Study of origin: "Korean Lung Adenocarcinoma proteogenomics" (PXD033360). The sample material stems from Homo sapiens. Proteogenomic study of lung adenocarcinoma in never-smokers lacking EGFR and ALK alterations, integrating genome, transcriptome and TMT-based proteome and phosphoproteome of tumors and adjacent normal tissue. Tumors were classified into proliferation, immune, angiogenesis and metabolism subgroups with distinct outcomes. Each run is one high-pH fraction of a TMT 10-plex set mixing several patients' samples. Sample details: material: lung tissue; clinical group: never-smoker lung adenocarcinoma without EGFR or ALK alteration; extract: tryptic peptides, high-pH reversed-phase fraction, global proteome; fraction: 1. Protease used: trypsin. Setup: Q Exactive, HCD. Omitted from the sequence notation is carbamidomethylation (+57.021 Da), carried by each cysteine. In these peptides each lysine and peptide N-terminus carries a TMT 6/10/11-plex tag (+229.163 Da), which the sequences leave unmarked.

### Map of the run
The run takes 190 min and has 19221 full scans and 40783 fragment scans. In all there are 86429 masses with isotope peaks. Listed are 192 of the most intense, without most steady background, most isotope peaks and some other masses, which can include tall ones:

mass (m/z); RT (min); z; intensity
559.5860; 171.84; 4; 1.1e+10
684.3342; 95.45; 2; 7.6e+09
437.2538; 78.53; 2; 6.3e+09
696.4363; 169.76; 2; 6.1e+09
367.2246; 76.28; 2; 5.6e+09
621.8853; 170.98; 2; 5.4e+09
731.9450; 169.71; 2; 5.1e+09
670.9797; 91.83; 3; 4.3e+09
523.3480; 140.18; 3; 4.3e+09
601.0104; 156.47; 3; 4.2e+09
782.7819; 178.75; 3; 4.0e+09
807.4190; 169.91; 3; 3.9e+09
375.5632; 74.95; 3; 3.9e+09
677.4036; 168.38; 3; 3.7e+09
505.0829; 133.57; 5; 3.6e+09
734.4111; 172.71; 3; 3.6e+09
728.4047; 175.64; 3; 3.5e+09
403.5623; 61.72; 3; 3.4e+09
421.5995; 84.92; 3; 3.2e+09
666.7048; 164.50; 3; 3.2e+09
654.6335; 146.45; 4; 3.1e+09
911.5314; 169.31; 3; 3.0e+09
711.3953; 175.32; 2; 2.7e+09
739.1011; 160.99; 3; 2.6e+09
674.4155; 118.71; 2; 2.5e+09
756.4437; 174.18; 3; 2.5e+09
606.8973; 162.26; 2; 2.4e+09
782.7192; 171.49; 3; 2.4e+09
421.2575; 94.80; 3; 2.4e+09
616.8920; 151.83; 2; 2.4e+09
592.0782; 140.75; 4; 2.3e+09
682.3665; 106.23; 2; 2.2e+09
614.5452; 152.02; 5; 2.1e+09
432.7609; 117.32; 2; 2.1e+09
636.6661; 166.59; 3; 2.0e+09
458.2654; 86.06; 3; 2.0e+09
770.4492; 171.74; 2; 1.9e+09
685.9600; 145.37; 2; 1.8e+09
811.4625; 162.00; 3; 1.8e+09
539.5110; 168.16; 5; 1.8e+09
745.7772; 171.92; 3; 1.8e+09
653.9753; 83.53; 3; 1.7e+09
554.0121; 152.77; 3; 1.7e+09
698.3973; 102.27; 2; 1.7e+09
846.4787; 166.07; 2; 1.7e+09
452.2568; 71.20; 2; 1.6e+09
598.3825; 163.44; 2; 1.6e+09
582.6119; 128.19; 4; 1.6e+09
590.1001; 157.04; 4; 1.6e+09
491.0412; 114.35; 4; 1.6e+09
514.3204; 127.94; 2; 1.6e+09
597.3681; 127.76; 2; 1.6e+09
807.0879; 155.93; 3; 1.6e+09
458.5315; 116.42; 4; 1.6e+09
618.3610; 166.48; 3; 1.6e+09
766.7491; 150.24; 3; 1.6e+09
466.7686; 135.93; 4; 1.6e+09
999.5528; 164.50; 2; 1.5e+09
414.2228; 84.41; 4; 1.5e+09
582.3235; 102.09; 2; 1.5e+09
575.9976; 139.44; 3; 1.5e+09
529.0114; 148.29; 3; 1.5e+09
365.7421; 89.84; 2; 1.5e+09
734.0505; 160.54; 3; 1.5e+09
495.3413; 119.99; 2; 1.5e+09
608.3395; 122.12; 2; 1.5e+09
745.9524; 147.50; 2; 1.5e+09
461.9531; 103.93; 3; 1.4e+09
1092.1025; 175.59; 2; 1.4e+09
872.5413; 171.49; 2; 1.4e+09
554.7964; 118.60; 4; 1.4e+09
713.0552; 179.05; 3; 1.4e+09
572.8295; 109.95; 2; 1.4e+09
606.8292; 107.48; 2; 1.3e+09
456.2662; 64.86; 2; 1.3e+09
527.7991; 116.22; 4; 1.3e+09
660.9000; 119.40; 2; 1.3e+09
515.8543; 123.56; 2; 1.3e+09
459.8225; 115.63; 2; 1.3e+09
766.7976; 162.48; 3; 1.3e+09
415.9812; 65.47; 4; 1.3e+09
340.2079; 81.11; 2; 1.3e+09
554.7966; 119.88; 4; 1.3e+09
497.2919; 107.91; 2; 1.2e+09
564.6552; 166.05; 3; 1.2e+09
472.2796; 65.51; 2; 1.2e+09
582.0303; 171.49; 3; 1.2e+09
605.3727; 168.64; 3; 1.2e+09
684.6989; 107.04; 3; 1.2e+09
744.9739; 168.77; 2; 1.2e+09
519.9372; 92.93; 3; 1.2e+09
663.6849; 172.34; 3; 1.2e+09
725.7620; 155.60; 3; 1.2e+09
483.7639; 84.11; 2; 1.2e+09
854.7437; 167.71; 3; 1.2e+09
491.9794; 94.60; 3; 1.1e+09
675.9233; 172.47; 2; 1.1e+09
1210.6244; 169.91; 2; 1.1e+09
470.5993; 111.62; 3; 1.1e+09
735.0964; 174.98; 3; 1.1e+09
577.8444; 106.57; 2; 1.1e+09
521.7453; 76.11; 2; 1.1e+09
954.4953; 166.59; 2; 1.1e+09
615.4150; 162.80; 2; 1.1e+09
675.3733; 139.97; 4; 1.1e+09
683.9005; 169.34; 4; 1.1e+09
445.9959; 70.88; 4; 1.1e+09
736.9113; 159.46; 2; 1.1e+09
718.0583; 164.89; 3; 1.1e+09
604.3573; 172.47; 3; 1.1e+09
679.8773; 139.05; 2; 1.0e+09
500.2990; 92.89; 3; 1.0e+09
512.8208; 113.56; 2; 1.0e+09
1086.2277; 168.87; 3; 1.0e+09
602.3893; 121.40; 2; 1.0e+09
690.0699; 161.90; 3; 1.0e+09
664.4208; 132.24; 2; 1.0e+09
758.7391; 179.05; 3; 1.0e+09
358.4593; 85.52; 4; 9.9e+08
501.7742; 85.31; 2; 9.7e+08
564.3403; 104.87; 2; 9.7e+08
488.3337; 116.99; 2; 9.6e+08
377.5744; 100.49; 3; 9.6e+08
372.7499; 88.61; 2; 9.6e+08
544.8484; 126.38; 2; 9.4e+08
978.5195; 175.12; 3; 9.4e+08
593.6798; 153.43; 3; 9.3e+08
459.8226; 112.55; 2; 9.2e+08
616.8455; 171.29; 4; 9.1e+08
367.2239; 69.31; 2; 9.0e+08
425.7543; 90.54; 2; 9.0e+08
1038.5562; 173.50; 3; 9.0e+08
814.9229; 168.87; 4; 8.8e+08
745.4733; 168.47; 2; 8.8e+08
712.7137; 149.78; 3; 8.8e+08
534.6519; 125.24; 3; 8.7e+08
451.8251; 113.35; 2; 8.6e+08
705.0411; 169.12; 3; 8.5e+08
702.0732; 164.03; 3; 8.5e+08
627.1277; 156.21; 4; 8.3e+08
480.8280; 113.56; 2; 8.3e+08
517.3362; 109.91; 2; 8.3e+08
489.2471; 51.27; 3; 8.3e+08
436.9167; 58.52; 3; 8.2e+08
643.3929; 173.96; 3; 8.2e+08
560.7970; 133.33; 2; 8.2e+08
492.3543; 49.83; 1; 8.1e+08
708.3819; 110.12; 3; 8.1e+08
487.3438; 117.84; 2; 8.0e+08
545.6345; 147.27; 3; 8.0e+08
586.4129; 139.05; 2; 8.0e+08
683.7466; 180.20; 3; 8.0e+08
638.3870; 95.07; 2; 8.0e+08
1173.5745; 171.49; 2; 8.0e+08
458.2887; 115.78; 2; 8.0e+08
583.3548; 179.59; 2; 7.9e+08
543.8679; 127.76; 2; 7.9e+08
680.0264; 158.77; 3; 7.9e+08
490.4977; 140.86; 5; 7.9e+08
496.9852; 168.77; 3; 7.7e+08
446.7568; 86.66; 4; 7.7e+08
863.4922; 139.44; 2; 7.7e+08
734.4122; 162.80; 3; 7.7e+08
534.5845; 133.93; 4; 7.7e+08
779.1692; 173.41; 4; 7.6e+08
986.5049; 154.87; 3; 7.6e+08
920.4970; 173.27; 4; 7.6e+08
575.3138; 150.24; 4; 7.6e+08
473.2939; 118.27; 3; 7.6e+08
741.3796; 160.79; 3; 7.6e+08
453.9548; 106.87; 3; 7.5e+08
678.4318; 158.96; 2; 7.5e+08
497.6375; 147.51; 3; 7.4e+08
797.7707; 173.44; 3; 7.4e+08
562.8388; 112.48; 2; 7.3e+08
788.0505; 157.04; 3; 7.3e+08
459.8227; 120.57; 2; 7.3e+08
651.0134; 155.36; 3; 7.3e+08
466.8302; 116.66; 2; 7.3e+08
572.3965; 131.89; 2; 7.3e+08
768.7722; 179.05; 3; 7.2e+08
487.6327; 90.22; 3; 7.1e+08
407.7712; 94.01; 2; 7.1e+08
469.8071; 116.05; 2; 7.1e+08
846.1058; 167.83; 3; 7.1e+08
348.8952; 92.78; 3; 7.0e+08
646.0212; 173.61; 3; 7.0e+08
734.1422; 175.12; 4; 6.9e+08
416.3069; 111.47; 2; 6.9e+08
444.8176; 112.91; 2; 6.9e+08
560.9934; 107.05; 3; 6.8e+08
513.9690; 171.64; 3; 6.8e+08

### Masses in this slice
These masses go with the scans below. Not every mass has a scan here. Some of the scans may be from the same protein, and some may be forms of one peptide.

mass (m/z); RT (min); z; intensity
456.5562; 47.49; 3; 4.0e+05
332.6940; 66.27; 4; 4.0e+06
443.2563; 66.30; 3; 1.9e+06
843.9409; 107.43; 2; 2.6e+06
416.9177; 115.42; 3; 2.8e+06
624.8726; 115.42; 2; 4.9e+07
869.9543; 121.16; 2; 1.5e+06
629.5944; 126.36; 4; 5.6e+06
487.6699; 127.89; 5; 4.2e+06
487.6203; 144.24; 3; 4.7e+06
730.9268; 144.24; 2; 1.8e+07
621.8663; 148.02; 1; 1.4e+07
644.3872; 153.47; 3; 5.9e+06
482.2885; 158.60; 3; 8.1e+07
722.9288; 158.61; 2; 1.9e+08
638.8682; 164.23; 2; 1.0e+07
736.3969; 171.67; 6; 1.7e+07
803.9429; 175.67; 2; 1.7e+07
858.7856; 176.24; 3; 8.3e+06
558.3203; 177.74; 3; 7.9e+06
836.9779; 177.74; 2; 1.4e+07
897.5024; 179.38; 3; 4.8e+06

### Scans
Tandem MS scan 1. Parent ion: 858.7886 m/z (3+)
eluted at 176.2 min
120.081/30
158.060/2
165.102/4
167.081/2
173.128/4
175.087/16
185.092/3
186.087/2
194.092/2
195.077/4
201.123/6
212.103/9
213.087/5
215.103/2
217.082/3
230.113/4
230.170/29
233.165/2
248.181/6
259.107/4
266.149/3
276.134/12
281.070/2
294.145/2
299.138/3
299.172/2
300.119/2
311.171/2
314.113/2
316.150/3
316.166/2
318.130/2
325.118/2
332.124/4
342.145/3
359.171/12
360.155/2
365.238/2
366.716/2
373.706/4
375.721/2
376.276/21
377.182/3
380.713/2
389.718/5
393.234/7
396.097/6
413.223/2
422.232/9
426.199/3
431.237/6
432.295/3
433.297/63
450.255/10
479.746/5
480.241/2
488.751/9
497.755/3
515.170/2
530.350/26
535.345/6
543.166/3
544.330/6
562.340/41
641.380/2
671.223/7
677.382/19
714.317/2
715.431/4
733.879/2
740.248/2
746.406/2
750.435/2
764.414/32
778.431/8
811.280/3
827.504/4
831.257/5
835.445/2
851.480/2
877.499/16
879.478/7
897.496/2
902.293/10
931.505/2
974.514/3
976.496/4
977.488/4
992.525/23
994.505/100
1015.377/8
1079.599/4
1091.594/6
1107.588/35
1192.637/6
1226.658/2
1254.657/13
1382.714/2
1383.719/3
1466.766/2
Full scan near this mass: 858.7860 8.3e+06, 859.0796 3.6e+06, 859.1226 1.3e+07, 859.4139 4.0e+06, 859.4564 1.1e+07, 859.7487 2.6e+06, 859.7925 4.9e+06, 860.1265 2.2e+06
Best candidate: YGINTTDIFQTVDLW(+15.99)EGK - 0.90
Fragment annotation:
994.505 → b7
433.297 → y2
562.340 → y3
1107.588 → b8
764.414 → y4
120.081 → imm. F
230.170 → tag ion
992.525 → y6
376.276 → y1
677.382 → b4
877.499 → y5
1254.657 → b9
276.134 → int(FQ)
359.171 → int(FQT-H2O)
450.255 → b2
212.103 → int(QT-H2O)
778.431 → b5
879.478 → b6
393.234 → b1
201.123 → int(TV)
544.330 → y3-H2O
1091.594 → y7
535.345 → a3
1192.637 → y8
1079.599 → a8
230.113 → int(QT)
173.128 → int(TV-CO)
373.706 → y4-H2O++
976.496 → b7-H2O
332.124 → int(W(+15.99)E)
316.150 → int(TVD)
377.182 → int(FQT)
1383.719 → b10 13C
974.514 → y6-H2O
217.082 → int(TD)
1226.658 → a9
1382.714 → b10
750.435 → a5
365.238 → a1
215.103 → int(VD)
314.113 → int(W(+15.99)E-H2O)
316.166 → int(LW(+15.99))
300.119 → int(TTD-H2O)
318.130 → int(TTD)
851.480 → a6
746.406 → y4-H2O

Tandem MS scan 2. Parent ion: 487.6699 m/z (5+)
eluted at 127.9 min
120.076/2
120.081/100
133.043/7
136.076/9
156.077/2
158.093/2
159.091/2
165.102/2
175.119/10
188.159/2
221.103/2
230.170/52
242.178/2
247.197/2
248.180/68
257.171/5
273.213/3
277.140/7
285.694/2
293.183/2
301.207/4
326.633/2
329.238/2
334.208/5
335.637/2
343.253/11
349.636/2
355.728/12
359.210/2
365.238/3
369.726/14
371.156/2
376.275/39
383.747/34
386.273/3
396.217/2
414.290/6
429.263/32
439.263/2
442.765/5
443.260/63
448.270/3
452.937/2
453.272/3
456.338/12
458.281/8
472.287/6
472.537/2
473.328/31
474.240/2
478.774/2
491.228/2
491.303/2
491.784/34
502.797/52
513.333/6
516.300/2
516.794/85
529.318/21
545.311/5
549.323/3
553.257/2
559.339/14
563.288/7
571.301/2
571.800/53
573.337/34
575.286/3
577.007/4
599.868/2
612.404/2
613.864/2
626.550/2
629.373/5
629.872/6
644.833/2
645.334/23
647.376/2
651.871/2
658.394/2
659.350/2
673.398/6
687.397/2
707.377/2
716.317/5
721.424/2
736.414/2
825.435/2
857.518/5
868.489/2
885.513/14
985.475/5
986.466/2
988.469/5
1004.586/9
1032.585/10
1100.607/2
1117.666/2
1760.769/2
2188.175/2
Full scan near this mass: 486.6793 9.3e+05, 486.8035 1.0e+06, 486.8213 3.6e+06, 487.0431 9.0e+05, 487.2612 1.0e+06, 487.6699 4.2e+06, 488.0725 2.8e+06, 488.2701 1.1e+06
Best candidate: RPPSAFFLFCSEHRPK - 0.99
Fragment annotation:
120.081 → imm. F
516.794 → b7++
443.260 → b6++
571.800 → y7++
230.170 → tag ion
376.275 → y1
491.784 → y6++
383.747 → y4++
573.337 → b8++
473.328 → y2
645.334 → y8++
369.726 → b5++
885.513 → b6
1032.585 → b7
1004.586 → a7
133.043 → imm. C(cam)
563.288 → y7-NH3++
857.518 → a6
334.208 → b4++
386.273 → b1
448.270 → y5++
612.404 → y3-NH3
868.489 → b6-NH3
439.263 → y5-H2O++
721.424 → b5-NH3

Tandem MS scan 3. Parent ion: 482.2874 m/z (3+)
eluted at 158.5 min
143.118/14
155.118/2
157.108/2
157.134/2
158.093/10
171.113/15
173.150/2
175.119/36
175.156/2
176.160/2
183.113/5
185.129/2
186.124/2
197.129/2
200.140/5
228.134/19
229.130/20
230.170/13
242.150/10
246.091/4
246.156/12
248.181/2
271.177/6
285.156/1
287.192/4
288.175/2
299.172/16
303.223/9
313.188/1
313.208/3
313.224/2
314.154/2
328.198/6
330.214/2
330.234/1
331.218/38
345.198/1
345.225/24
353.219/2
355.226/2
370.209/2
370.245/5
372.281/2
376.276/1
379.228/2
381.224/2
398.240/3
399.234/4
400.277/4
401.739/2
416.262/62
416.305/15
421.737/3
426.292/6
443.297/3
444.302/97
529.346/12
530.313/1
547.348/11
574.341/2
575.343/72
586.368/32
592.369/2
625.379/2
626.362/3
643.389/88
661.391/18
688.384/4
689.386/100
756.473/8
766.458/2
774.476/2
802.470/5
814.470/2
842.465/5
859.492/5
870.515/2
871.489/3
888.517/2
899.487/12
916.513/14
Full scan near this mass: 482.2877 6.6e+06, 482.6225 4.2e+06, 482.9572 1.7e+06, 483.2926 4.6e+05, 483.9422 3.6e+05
Best candidate: TLMNLGGLAVAR - 0.99
Fragment annotation:
689.386 → b4
444.302 → b2
643.389 → y7
575.343 → b3
416.262 → y4
331.218 → b1
175.119 → y1
586.368 → y6
345.225 → y3
229.130 → y2-NH3
228.134 → int(NL)
661.391 → a4
299.172 → int(GGLA)
416.305 → a2
171.113 → int(LG)
916.513 → b7
143.118 → int(LG-CO)
230.170 → tag ion
246.156 → y2
529.346 → y5
899.487 → b7-NH3
547.348 → a3
158.093 → y1-NH3
242.150 → int(GLA)
303.223 → a1
756.473 → y8
328.198 → y3-NH3
426.292 → b2-H2O
859.492 → b6
200.140 → int(NL-CO)
842.465 → b6-NH3
802.470 → b5
399.234 → y4-NH3
246.091 → int(MN)
626.362 → y7-NH3
774.476 → a5
185.129 → int(LA)
870.515 → y9
157.134 → int(LA-CO)
888.517 → a7
157.108 → y1-H2O
285.156 → int(NLG)

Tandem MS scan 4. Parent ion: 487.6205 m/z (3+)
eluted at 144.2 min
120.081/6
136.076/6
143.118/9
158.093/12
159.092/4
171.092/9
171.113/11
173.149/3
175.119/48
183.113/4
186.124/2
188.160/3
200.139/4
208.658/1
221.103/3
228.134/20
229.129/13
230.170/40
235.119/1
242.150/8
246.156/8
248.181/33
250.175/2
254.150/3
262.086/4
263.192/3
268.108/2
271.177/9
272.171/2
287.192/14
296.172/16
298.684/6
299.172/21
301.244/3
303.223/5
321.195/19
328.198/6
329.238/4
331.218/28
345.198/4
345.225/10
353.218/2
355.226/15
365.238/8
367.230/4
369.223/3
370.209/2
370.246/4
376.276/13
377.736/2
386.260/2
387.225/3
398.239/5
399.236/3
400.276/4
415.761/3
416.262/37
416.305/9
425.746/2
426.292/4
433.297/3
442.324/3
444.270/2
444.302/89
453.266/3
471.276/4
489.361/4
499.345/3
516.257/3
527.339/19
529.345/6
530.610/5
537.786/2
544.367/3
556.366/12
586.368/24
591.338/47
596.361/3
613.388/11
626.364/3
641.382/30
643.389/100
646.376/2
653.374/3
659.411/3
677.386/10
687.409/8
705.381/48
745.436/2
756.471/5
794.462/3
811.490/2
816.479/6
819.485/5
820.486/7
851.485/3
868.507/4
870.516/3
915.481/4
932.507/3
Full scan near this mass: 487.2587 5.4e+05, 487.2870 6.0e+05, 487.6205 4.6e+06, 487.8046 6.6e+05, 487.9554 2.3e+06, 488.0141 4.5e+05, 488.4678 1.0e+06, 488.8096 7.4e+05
Relative to scan 3, this peptide measures about 16.00 Da heavier. The peaks in common include that scan's y2, y3, y4, y5, y6, y7, y8 and y9. Moved by the same mass: scan 3's b3 to 591.338, b4 to 705.381, b7 to 932.507.
Best candidate: TLM(+15.99)NLGGLAVAR - 0.99
Fragment annotation:
643.389 → y7
444.302 → b2
175.119 → y1
705.381 → b4
591.338 → b3
230.170 → tag ion
416.262 → y4
641.382 → b4-CH4SO
331.218 → b1
586.368 → y6
299.172 → int(GGLA)
228.134 → int(NL)
527.339 → b3-CH4SO
229.129 → y2-NH3
158.093 → y1-NH3
171.113 → int(LG)
677.386 → a4
345.225 → y3
416.305 → a2
143.118 → int(LG-CO)
246.156 → y2
242.150 → int(GLA)
529.345 → y5
328.198 → y3-NH3
303.223 → a1
756.471 → y8
868.507 → b7-CH4SO
426.292 → b2-H2O
200.139 → int(NL-CO)
915.481 → b7-NH3
262.086 → int(M(+15.99)N)
932.507 → b7
870.516 → y9
626.364 → y7-NH3
399.236 → y4-NH3
811.490 → b6-CH4SO

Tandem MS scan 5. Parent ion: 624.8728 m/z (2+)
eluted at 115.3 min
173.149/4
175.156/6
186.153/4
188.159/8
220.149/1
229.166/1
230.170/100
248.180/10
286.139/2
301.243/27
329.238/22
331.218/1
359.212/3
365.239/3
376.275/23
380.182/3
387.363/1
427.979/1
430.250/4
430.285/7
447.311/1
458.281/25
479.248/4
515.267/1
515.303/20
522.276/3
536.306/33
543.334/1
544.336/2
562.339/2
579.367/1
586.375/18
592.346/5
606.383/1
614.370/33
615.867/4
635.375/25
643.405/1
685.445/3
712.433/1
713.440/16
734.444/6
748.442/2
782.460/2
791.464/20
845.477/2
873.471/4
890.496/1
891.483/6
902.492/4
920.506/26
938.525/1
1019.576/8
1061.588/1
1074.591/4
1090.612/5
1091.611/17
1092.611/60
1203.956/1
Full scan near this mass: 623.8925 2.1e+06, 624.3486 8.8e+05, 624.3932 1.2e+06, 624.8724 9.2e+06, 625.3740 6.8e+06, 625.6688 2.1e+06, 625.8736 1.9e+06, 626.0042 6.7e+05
Best candidate: VEGVVCK - 0.99
Fragment annotation:
230.170 → tag ion
536.306 → y2
614.370 → b4
301.243 → a1
920.506 → y6
458.281 → b2
635.375 → y3
376.275 → y1
329.238 → b1
515.303 → b3
791.464 → y5
586.375 → a4
713.440 → b5
430.285 → a2
734.444 → y4
902.492 → y6-H2O
873.471 → b6
615.867 → parent-H2O++
359.212 → y4-NH3++
685.445 → a5
845.477 → a6
286.139 → int(EGV)

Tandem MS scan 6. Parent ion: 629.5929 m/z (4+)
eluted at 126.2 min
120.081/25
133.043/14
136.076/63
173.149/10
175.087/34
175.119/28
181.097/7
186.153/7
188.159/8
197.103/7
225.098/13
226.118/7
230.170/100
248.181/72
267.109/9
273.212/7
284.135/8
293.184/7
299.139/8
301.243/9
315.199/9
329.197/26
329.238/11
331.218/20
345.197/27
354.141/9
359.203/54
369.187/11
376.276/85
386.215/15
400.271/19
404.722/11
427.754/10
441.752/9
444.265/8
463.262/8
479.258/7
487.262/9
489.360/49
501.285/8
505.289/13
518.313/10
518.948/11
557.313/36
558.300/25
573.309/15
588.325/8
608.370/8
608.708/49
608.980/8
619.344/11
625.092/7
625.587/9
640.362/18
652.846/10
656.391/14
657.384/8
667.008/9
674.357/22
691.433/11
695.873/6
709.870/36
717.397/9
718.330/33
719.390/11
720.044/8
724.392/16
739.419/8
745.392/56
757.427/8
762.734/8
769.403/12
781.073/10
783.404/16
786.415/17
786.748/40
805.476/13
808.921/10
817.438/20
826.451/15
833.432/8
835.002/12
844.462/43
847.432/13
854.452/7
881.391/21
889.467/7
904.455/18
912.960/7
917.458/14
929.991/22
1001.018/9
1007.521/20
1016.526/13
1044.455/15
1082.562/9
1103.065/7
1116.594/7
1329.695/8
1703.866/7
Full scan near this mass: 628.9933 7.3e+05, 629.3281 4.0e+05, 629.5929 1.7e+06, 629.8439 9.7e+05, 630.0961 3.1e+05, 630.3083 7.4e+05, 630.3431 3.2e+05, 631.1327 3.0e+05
Best candidate: DVGRPQPGRENFQNW(+15.99)LK - 0.85
Fragment annotation:
230.170 → tag ion
376.276 → y1
489.360 → y2
709.870 → b11-NH3++
345.197 → b1
329.197 → b4++
120.081 → imm. F
929.991 → y13++
817.438 → y11++
640.362 → b4-NH3
904.455 → b14-NH3++
783.404 → b12-NH3++
724.392 → y16+++
805.476 → y4
847.432 → b13-NH3++
691.433 → y3
652.846 → b10-NH3++
808.921 → y11-NH3++
441.752 → b6++
588.325 → b9-NH3++
501.285 → b3
608.980 → b14+++
657.384 → b4
444.265 → b2
912.960 → b14++
479.258 → b11+++
625.092 → parent-H2O++++

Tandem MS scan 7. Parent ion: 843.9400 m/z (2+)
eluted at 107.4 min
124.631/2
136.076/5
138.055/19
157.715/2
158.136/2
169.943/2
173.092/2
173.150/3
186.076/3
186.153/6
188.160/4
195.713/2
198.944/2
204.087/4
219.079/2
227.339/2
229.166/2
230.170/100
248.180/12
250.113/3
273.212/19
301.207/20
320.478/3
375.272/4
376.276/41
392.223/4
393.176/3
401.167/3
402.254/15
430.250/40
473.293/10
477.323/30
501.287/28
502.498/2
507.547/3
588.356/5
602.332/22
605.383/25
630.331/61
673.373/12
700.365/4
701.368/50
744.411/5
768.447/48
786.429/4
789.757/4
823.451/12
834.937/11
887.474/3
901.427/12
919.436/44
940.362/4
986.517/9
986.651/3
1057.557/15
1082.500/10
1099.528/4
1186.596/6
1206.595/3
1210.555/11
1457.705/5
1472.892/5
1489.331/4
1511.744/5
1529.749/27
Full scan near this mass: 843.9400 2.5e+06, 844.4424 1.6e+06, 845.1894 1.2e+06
Best candidate: AEAEAW(+31.99)YQTK - 0.90
Fragment annotation:
230.170 → tag ion
630.331 → b4
701.368 → b5
768.447 → y4
919.436 → b6
376.276 → y1
430.250 → b2
477.323 → y2
501.287 → b3
605.383 → y3
602.332 → a4
301.207 → b1
273.212 → a1
1057.557 → y6
402.254 → a2
901.427 → b6-H2O
673.373 → a5
834.937 → parent-H2O++
1210.555 → b8
1082.500 → b7
473.293 → a3
986.517 → y5
1186.596 → y7
136.076 → imm. Y
588.356 → y3-NH3
401.167 → int(EAEA)
393.176 → int(YQT)

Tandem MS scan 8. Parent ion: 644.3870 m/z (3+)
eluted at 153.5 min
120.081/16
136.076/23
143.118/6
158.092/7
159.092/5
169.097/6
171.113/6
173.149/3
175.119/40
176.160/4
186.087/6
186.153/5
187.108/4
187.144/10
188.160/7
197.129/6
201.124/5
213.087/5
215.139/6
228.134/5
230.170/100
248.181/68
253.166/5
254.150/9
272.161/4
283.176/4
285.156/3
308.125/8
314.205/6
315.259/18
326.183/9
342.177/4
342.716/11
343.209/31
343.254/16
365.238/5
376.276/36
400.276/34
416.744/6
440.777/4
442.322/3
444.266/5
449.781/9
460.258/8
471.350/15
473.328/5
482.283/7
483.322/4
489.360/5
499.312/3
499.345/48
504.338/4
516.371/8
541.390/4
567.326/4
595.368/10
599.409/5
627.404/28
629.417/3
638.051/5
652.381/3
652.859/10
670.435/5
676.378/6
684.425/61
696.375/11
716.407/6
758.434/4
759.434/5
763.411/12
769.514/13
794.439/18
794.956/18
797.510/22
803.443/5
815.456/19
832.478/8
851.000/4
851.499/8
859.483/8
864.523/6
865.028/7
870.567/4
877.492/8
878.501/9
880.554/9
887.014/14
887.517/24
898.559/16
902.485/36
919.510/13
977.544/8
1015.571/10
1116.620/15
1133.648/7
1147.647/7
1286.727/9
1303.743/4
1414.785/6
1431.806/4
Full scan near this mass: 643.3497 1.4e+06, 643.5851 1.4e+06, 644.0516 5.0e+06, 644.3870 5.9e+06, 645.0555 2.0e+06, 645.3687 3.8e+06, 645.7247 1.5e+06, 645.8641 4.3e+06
Best candidate: LGVQGLTISGYLRPAR selected as M+1 - 0.99
Fragment annotation:
230.170 → tag ion
684.425 → b5
499.345 → b3
175.119 → y1
902.485 → y8-NH3
400.276 → b2
343.209 → y3
627.404 → b4
136.076 → imm. Y
797.510 → b6
815.456 → y7-NH3
315.259 → a1
343.254 → b1
898.559 → b7
471.350 → a3
1116.620 → y10-NH3
769.514 → a6
919.510 → y8
187.144 → int(LT-CO)
1015.571 → y9-NH3
595.368 → y5-NH3
326.183 → y3-NH3
254.150 → int(GLT-H2O)
880.554 → b7-H2O
1286.727 → y12-NH3
460.258 → y8++
308.125 → int(SGY)
832.478 → y7
158.092 → y1-NH3
1133.648 → y10
482.283 → y4-NH3
171.113 → int(GL)
143.118 → int(GL-CO)
716.407 → y13++
197.129 → int(LT-H2O)
169.097 → int(PA)
186.087 → int(QG)
1414.785 → y13-NH3
215.139 → int(LT)
416.744 → y7++
599.409 → a4
228.134 → int(VQ)
759.434 → y6-NH3 13C
201.124 → int(IS)
638.051 → parent-H2O+++
758.434 → y6-NH3
567.326 → y10++
1303.743 → y12
1431.806 → y13
870.567 → a7
342.177 → int(GVQG)
272.161 → int(GLT)
652.381 → y12++
499.312 → y4
285.156 → int(GVQ)

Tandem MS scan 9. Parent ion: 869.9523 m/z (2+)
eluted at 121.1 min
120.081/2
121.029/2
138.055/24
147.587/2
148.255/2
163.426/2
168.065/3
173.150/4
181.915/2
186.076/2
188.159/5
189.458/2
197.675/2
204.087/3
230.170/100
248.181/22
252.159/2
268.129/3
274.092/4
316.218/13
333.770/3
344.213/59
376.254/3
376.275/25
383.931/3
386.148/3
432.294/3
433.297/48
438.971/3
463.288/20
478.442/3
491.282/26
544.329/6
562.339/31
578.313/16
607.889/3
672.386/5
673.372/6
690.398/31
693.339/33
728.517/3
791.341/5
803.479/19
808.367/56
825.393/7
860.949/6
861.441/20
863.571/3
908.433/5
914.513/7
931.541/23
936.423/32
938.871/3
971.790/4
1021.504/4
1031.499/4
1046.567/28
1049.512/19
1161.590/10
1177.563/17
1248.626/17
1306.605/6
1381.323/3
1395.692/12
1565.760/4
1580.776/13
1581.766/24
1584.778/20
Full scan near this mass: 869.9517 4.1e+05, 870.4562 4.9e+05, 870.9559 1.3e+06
Best candidate: NFSDN(+0.98)QLQEGK - 0.99
Fragment annotation:
230.170 → tag ion
344.213 → b1
808.367 → b5
433.297 → y2
693.339 → b4
936.423 → b6
690.398 → y4
562.339 → y3
1046.567 → y7
491.282 → b2
376.275 → y1
931.541 → y6
861.441 → parent-NH3++
463.288 → a2
1049.512 → b7
803.479 → y5
1248.626 → y9
1177.563 → b8
578.313 → b3
316.218 → a1
1395.692 → y10
1161.590 → y8
914.513 → y6-NH3
1306.605 → b9
860.949 → parent-H2O++
673.372 → y4-NH3
544.329 → y3-H2O
672.386 → y4-H2O
908.433 → a6
791.341 → b5-NH3
1031.499 → b7-H2O
120.081 → imm. F

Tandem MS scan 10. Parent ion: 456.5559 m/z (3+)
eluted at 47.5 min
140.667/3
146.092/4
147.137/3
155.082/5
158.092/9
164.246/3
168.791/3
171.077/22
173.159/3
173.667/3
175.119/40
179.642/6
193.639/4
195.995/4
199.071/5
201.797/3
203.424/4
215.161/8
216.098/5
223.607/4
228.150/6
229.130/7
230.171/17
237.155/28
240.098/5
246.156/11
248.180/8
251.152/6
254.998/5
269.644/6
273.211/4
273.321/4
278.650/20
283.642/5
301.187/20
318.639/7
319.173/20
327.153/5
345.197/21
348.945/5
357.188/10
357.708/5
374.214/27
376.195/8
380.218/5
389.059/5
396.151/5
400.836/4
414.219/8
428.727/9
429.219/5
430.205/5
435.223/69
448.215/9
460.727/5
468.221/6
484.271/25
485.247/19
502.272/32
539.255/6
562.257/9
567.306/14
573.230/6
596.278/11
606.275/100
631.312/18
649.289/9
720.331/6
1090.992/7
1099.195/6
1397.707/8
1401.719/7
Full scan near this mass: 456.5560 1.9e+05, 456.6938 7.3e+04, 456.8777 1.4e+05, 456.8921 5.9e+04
Best candidate: RDM(+15.99)ASNEGSR - 0.99
Fragment annotation:
435.223 → parent-CH4SO+++
175.119 → y1
484.271 → b2-NH3
319.173 → y3
631.312 → b3-NH3
230.171 → tag ion
562.257 → y5
448.215 → y4
649.289 → y6
158.092 → y1-NH3
251.152 → b2++
720.331 → y7
460.727 → b6++
430.205 → y4-H2O
216.098 → y4-NH3++
193.639 → b1++

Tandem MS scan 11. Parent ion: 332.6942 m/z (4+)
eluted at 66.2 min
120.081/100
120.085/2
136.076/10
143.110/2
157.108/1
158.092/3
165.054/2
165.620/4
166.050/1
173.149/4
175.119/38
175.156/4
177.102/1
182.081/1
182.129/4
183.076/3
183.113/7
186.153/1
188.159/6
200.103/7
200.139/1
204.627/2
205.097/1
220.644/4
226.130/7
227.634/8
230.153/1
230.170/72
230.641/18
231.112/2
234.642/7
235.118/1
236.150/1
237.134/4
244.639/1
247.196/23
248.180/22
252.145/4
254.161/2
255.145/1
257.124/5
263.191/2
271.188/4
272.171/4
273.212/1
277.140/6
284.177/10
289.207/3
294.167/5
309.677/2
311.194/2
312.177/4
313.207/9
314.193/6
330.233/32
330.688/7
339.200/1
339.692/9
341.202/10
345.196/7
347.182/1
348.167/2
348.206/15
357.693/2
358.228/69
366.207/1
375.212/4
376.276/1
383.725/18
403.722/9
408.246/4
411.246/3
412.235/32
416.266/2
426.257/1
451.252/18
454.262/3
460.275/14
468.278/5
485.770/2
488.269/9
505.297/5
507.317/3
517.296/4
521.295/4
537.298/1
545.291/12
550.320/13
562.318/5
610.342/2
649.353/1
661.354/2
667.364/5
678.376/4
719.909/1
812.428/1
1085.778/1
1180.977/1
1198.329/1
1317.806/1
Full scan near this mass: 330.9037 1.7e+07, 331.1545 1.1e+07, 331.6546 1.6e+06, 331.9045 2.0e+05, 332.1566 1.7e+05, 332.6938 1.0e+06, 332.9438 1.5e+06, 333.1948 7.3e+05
Best candidate: QFGAQVHRR - 0.99
Fragment annotation:
120.081 → imm. F
230.170 → tag ion
358.228 → b1
175.119 → y1
412.235 → y7++
330.233 → a1
451.252 → y3-NH3
383.725 → y6++
348.206 → y5++
550.320 → y4-NH3
545.291 → b3-NH3
284.177 → y4++
488.269 → b2-NH3
403.722 → y7-NH3++
339.692 → y5-NH3++
313.207 → y2-H2O
226.130 → y3-NH3++
200.103 → int(AQ)
234.642 → y3++
314.193 → y2-NH3
505.297 → b2
257.124 → int(GAQ)
468.278 → y3
562.318 → b3
294.167 → int(HR)
678.376 → y5-NH3
521.295 → int(QVHR)
375.212 → y6-NH3++
237.134 → int(VH)
158.092 → y1-NH3
485.770 → y8++
157.108 → y1-H2O
205.097 → int(FG)
177.102 → int(FG-CO)

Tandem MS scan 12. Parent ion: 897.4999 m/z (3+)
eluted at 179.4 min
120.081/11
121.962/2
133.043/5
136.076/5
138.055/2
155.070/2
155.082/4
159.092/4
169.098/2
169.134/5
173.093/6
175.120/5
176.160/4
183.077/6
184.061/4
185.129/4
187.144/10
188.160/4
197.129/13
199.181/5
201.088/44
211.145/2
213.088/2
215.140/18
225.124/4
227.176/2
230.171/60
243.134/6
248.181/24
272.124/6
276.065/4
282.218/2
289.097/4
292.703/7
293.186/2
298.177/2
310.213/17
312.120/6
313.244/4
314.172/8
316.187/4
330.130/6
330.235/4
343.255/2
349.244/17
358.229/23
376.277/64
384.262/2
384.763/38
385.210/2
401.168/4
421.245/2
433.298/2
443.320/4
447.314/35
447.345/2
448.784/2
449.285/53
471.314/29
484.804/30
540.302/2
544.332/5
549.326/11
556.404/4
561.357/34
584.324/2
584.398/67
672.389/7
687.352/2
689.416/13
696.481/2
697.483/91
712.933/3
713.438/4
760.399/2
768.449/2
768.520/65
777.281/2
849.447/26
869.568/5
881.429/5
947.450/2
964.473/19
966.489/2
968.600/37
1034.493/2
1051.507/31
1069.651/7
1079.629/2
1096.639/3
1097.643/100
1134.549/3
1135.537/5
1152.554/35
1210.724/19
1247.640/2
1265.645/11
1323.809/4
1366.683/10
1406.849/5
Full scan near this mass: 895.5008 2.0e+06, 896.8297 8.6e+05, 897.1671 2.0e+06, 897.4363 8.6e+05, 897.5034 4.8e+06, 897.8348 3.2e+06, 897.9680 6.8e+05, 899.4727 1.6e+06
Best candidate: QLLLAEAELLTLTSDCQNAK selected as M+1 - 0.99
Fragment annotation:
1097.643 → b8
697.483 → b4
584.398 → b3
768.520 → b5
376.277 → y1
230.171 → tag ion
201.088 → int(AE)
968.600 → b7
447.314 → y2
1152.554 → y8
561.357 → y3
1051.507 → y7
471.314 → b2
849.447 → y5
358.229 → b1
964.473 → y6
1210.724 → b9
215.140 → int(LT)
689.416 → y4
197.129 → int(LT-H2O)
1265.645 → y9
187.144 → int(LT-CO)
1366.683 → y10
314.172 → int(LAE)
1069.651 → a8
672.389 → y4-NH3
183.077 → int(AE-H2O)
173.093 → int(AE-CO)
243.134 → int(EL)
330.130 → int(EAE)
272.124 → int(AEA)
312.120 → int(EAE-H2O)
1406.849 → b11-H2O
544.332 → y3-NH3
133.043 → imm. C(cam)
1135.537 → y8-NH3
199.181 → int(LL-CO)
330.235 → a1
316.187 → int(TLT)
443.320 → a2
401.168 → int(AEAE)
289.097 → int(CQ)
1323.809 → b10
556.404 → a3
225.124 → int(EL-H2O)
276.065 → int(DC)
185.129 → int(LA)
1134.549 → y8-H2O
1079.629 → b8-H2O
227.176 → int(LL)
298.177 → int(TLT-H2O)
947.450 → y6-NH3
385.210 → int(LAEA)

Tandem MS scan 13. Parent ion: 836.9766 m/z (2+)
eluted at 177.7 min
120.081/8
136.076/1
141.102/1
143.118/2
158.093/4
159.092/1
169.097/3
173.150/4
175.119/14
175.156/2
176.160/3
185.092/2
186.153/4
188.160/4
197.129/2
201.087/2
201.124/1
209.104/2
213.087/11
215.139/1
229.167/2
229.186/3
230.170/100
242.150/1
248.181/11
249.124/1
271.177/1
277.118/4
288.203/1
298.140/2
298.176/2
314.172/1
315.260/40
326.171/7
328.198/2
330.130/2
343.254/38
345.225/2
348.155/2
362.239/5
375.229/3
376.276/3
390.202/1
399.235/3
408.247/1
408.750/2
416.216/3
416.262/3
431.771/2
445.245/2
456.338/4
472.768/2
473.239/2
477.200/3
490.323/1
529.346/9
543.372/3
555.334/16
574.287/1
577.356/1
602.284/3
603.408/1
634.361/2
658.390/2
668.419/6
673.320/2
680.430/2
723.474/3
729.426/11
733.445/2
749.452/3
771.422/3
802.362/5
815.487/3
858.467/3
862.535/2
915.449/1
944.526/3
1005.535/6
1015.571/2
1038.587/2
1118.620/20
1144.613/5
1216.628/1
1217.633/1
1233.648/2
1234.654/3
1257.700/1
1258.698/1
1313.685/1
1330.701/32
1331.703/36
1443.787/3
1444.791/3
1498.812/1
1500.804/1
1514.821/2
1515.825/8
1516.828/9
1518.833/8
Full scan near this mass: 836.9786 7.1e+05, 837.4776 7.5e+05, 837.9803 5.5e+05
Best candidate: LPDIFEAQ(+0.98)IAGLR - 0.99
Fragment annotation:
230.170 → tag ion
315.260 → a1
343.254 → b1
1331.703 → y12 13C
1330.701 → y12
1118.620 → y10
555.334 → b3
175.119 → y1
213.087 → int(PD)
729.426 → y7
529.346 → y5
120.081 → imm. F
326.171 → int(PDI)
668.419 → b4
1005.535 → y9
1144.613 → b8
277.118 → int(FE)
158.093 → y1-NH3
944.526 → b6
815.487 → b5
858.467 → y8
602.284 → int(PDIFE)
416.262 → y4
1234.654 → y11 13C
399.235 → y4-NH3
477.200 → int(FEAQ(+0.98))
673.320 → int(PDIFEA)
348.155 → int(FEA)
201.087 → int(EA)
1233.648 → y11
1015.571 → b7
328.198 → y3-NH3
185.092 → int(PD-CO)
345.225 → y3
658.390 → y6
473.239 → int(PDIF)
330.130 → int(EAQ(+0.98))
1313.685 → y12-NH3
271.177 → y2-NH3
288.203 → y2
1217.633 → y11-NH3 13C
390.202 → int(IFE)
1216.628 → y11-NH3
242.150 → int(IAG)
1258.698 → b9 13C
314.172 → int(AQ(+0.98)I)
1257.700 → b9
249.124 → int(FE-CO)

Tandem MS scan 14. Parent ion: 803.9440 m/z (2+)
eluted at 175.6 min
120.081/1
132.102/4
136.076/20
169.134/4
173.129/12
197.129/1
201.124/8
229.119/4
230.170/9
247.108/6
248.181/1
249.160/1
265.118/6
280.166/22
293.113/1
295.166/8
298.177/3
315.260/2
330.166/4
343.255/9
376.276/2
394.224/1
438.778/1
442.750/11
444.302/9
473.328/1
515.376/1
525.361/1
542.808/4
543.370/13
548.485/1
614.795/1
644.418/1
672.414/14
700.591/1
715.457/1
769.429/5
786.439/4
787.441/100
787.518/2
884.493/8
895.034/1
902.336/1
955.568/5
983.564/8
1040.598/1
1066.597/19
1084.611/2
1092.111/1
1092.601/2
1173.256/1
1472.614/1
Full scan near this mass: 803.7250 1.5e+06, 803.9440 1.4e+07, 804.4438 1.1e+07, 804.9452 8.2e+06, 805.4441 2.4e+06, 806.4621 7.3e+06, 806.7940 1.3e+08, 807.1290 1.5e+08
Best candidate: LTVEDPVTVEYI - 0.99
Fragment annotation:
787.441 → b5
280.166 → int(PVT-H2O)
136.076 → imm. Y
1066.597 → b8-H2O
672.414 → b4
543.370 → b3
173.129 → int(TV-CO)
343.255 → b1
444.302 → b2
230.170 → tag ion
201.124 → int(TV)
884.493 → b6
295.166 → y2
983.564 → b7
265.118 → int(EY-CO)
769.429 → b5-H2O
955.568 → a7
229.119 → int(VE)
132.102 → y1
169.134 → int(PV-CO)
330.166 → int(TVE)
298.177 → int(PVT)
315.260 → a1
1084.611 → b8
644.418 → a4
515.376 → a3
197.129 → int(PV)
525.361 → b3-H2O
293.113 → int(EY)

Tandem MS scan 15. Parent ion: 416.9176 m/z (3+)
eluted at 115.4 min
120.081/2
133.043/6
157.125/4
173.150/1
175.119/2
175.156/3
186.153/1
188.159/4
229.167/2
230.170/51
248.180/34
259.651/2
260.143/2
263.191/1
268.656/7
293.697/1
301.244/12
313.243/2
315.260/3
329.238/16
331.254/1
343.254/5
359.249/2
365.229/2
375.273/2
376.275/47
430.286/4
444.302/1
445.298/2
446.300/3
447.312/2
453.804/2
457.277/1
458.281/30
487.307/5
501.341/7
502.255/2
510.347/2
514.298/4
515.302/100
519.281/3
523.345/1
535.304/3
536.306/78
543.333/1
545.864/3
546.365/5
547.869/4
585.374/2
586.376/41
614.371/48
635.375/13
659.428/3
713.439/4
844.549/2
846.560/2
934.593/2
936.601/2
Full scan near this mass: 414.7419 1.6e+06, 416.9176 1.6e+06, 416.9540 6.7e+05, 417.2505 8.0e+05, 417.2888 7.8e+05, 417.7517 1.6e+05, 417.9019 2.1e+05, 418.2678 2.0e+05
The same neutral mass as scan 5, at another charge and at about the same time. Shared peaks include scan 5's b1, b2, b3, b4, b5, y1, y2 and y3.
Best candidate: VEGVVCK - 0.99
Fragment annotation:
515.302 → b3
536.306 → y2
230.170 → tag ion
614.371 → b4
376.275 → y1
586.376 → a4
458.281 → b2
329.238 → b1
635.375 → y3
301.244 → a1
268.656 → y2++
133.043 → imm. C(cam)
487.307 → a3
430.286 → a2
713.439 → b5
519.281 → y2-NH3
260.143 → y2-NH3++
359.249 → y1-NH3

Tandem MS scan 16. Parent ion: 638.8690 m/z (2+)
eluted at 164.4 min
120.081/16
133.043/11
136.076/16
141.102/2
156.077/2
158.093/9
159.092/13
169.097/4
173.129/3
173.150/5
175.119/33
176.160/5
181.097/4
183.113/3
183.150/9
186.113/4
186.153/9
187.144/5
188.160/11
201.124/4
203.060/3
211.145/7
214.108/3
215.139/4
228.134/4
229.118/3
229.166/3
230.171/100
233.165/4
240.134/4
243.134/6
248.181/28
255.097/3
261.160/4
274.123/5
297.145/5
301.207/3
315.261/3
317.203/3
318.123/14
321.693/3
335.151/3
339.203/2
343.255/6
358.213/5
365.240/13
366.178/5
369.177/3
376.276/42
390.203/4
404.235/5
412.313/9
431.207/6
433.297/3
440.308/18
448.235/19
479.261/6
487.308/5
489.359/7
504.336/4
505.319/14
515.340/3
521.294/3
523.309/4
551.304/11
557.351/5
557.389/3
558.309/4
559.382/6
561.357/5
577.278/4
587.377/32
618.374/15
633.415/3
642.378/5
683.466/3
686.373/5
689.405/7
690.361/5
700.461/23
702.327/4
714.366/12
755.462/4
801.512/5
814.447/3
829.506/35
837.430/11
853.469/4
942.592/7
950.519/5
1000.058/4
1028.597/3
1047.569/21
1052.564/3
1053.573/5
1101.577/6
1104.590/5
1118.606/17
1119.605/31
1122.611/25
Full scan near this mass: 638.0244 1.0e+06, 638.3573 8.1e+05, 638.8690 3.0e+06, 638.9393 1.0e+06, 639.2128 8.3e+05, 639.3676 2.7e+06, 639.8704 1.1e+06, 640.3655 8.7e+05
Best candidate: PLFLELCR - 0.99
Fragment annotation:
230.171 → tag ion
829.506 → b5
175.119 → y1
587.377 → b3
700.461 → b4
448.235 → y3
440.308 → b2
120.081 → imm. F
318.123 → y2-NH3
133.043 → imm. C(cam)
837.430 → y6
158.093 → y1-NH3
412.313 → a2
942.592 → b6
559.382 → a3
431.207 → y3-NH3
801.512 → a5
690.361 → y5
950.519 → y7
390.203 → int(FLE)
577.278 → y4
335.151 → y2

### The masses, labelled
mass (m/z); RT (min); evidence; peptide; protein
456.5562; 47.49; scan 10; RDM(+15.99)ASNEGSR; RBM10
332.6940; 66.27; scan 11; QFGAQVHRR; CMAS
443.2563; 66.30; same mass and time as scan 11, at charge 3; QFGAQVHRR; CMAS
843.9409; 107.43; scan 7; AEAEAW(+31.99)YQTK; KRT7 (or a close relative)
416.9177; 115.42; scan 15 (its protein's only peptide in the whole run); VEGVVCK; RBP1 (rests on one peptide)
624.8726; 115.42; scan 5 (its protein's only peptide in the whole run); VEGVVCK; RBP1 (rests on one peptide)
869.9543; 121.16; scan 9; NFSDN(+0.98)QLQEGK; TAGLN2
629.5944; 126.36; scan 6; DVGRPQPGRENFQNW(+15.99)LK; TAGLN2
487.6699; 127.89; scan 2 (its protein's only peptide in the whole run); RPPSAFFLFCSEHRPK; HMGB2 (rests on one peptide)
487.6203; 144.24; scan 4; TLM(+15.99)NLGGLAVAR; TAGLN2
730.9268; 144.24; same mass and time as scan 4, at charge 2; TLM(+15.99)NLGGLAVAR; TAGLN2
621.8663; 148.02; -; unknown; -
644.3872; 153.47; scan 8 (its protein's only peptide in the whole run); LGVQGLTISGYLRPAR selected as M+1; ZZEF1 (rests on one peptide)
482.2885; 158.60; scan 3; TLMNLGGLAVAR; TAGLN2
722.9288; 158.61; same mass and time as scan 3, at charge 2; TLMNLGGLAVAR; TAGLN2
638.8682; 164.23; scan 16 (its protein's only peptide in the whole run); PLFLELCR; PNPLA6 (rests on one peptide)
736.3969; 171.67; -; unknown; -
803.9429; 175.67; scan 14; LTVEDPVTVEYI; PSMA7 (or a close relative)
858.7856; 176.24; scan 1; YGINTTDIFQTVDLW(+15.99)EGK; TAGLN2
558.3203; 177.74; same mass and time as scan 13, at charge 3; LPDIFEAQ(+0.98)IAGLR; KRT7 (or a close relative)
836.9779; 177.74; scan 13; LPDIFEAQ(+0.98)IAGLR; KRT7 (or a close relative)
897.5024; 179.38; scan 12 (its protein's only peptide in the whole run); QLLLAEAELLTLTSDCQNAK selected as M+1; EPG5 (rests on one peptide)

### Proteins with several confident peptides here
- Scans 1, 3, 4, 6 and 9: 4 peptides of Transgelin-2 (TAGLN2, P37802). These scans cover residues 41-57, 103-120, 128-139 and 161-171 of its 199 residues.
- Scans 7 and 13: 2 peptides of Keratin, type II cytoskeletal 7 (KRT7, P08729). These scans cover residues 137-149 and 277-286 of its 469 residues. 1 of the peptides could also come from a close relative.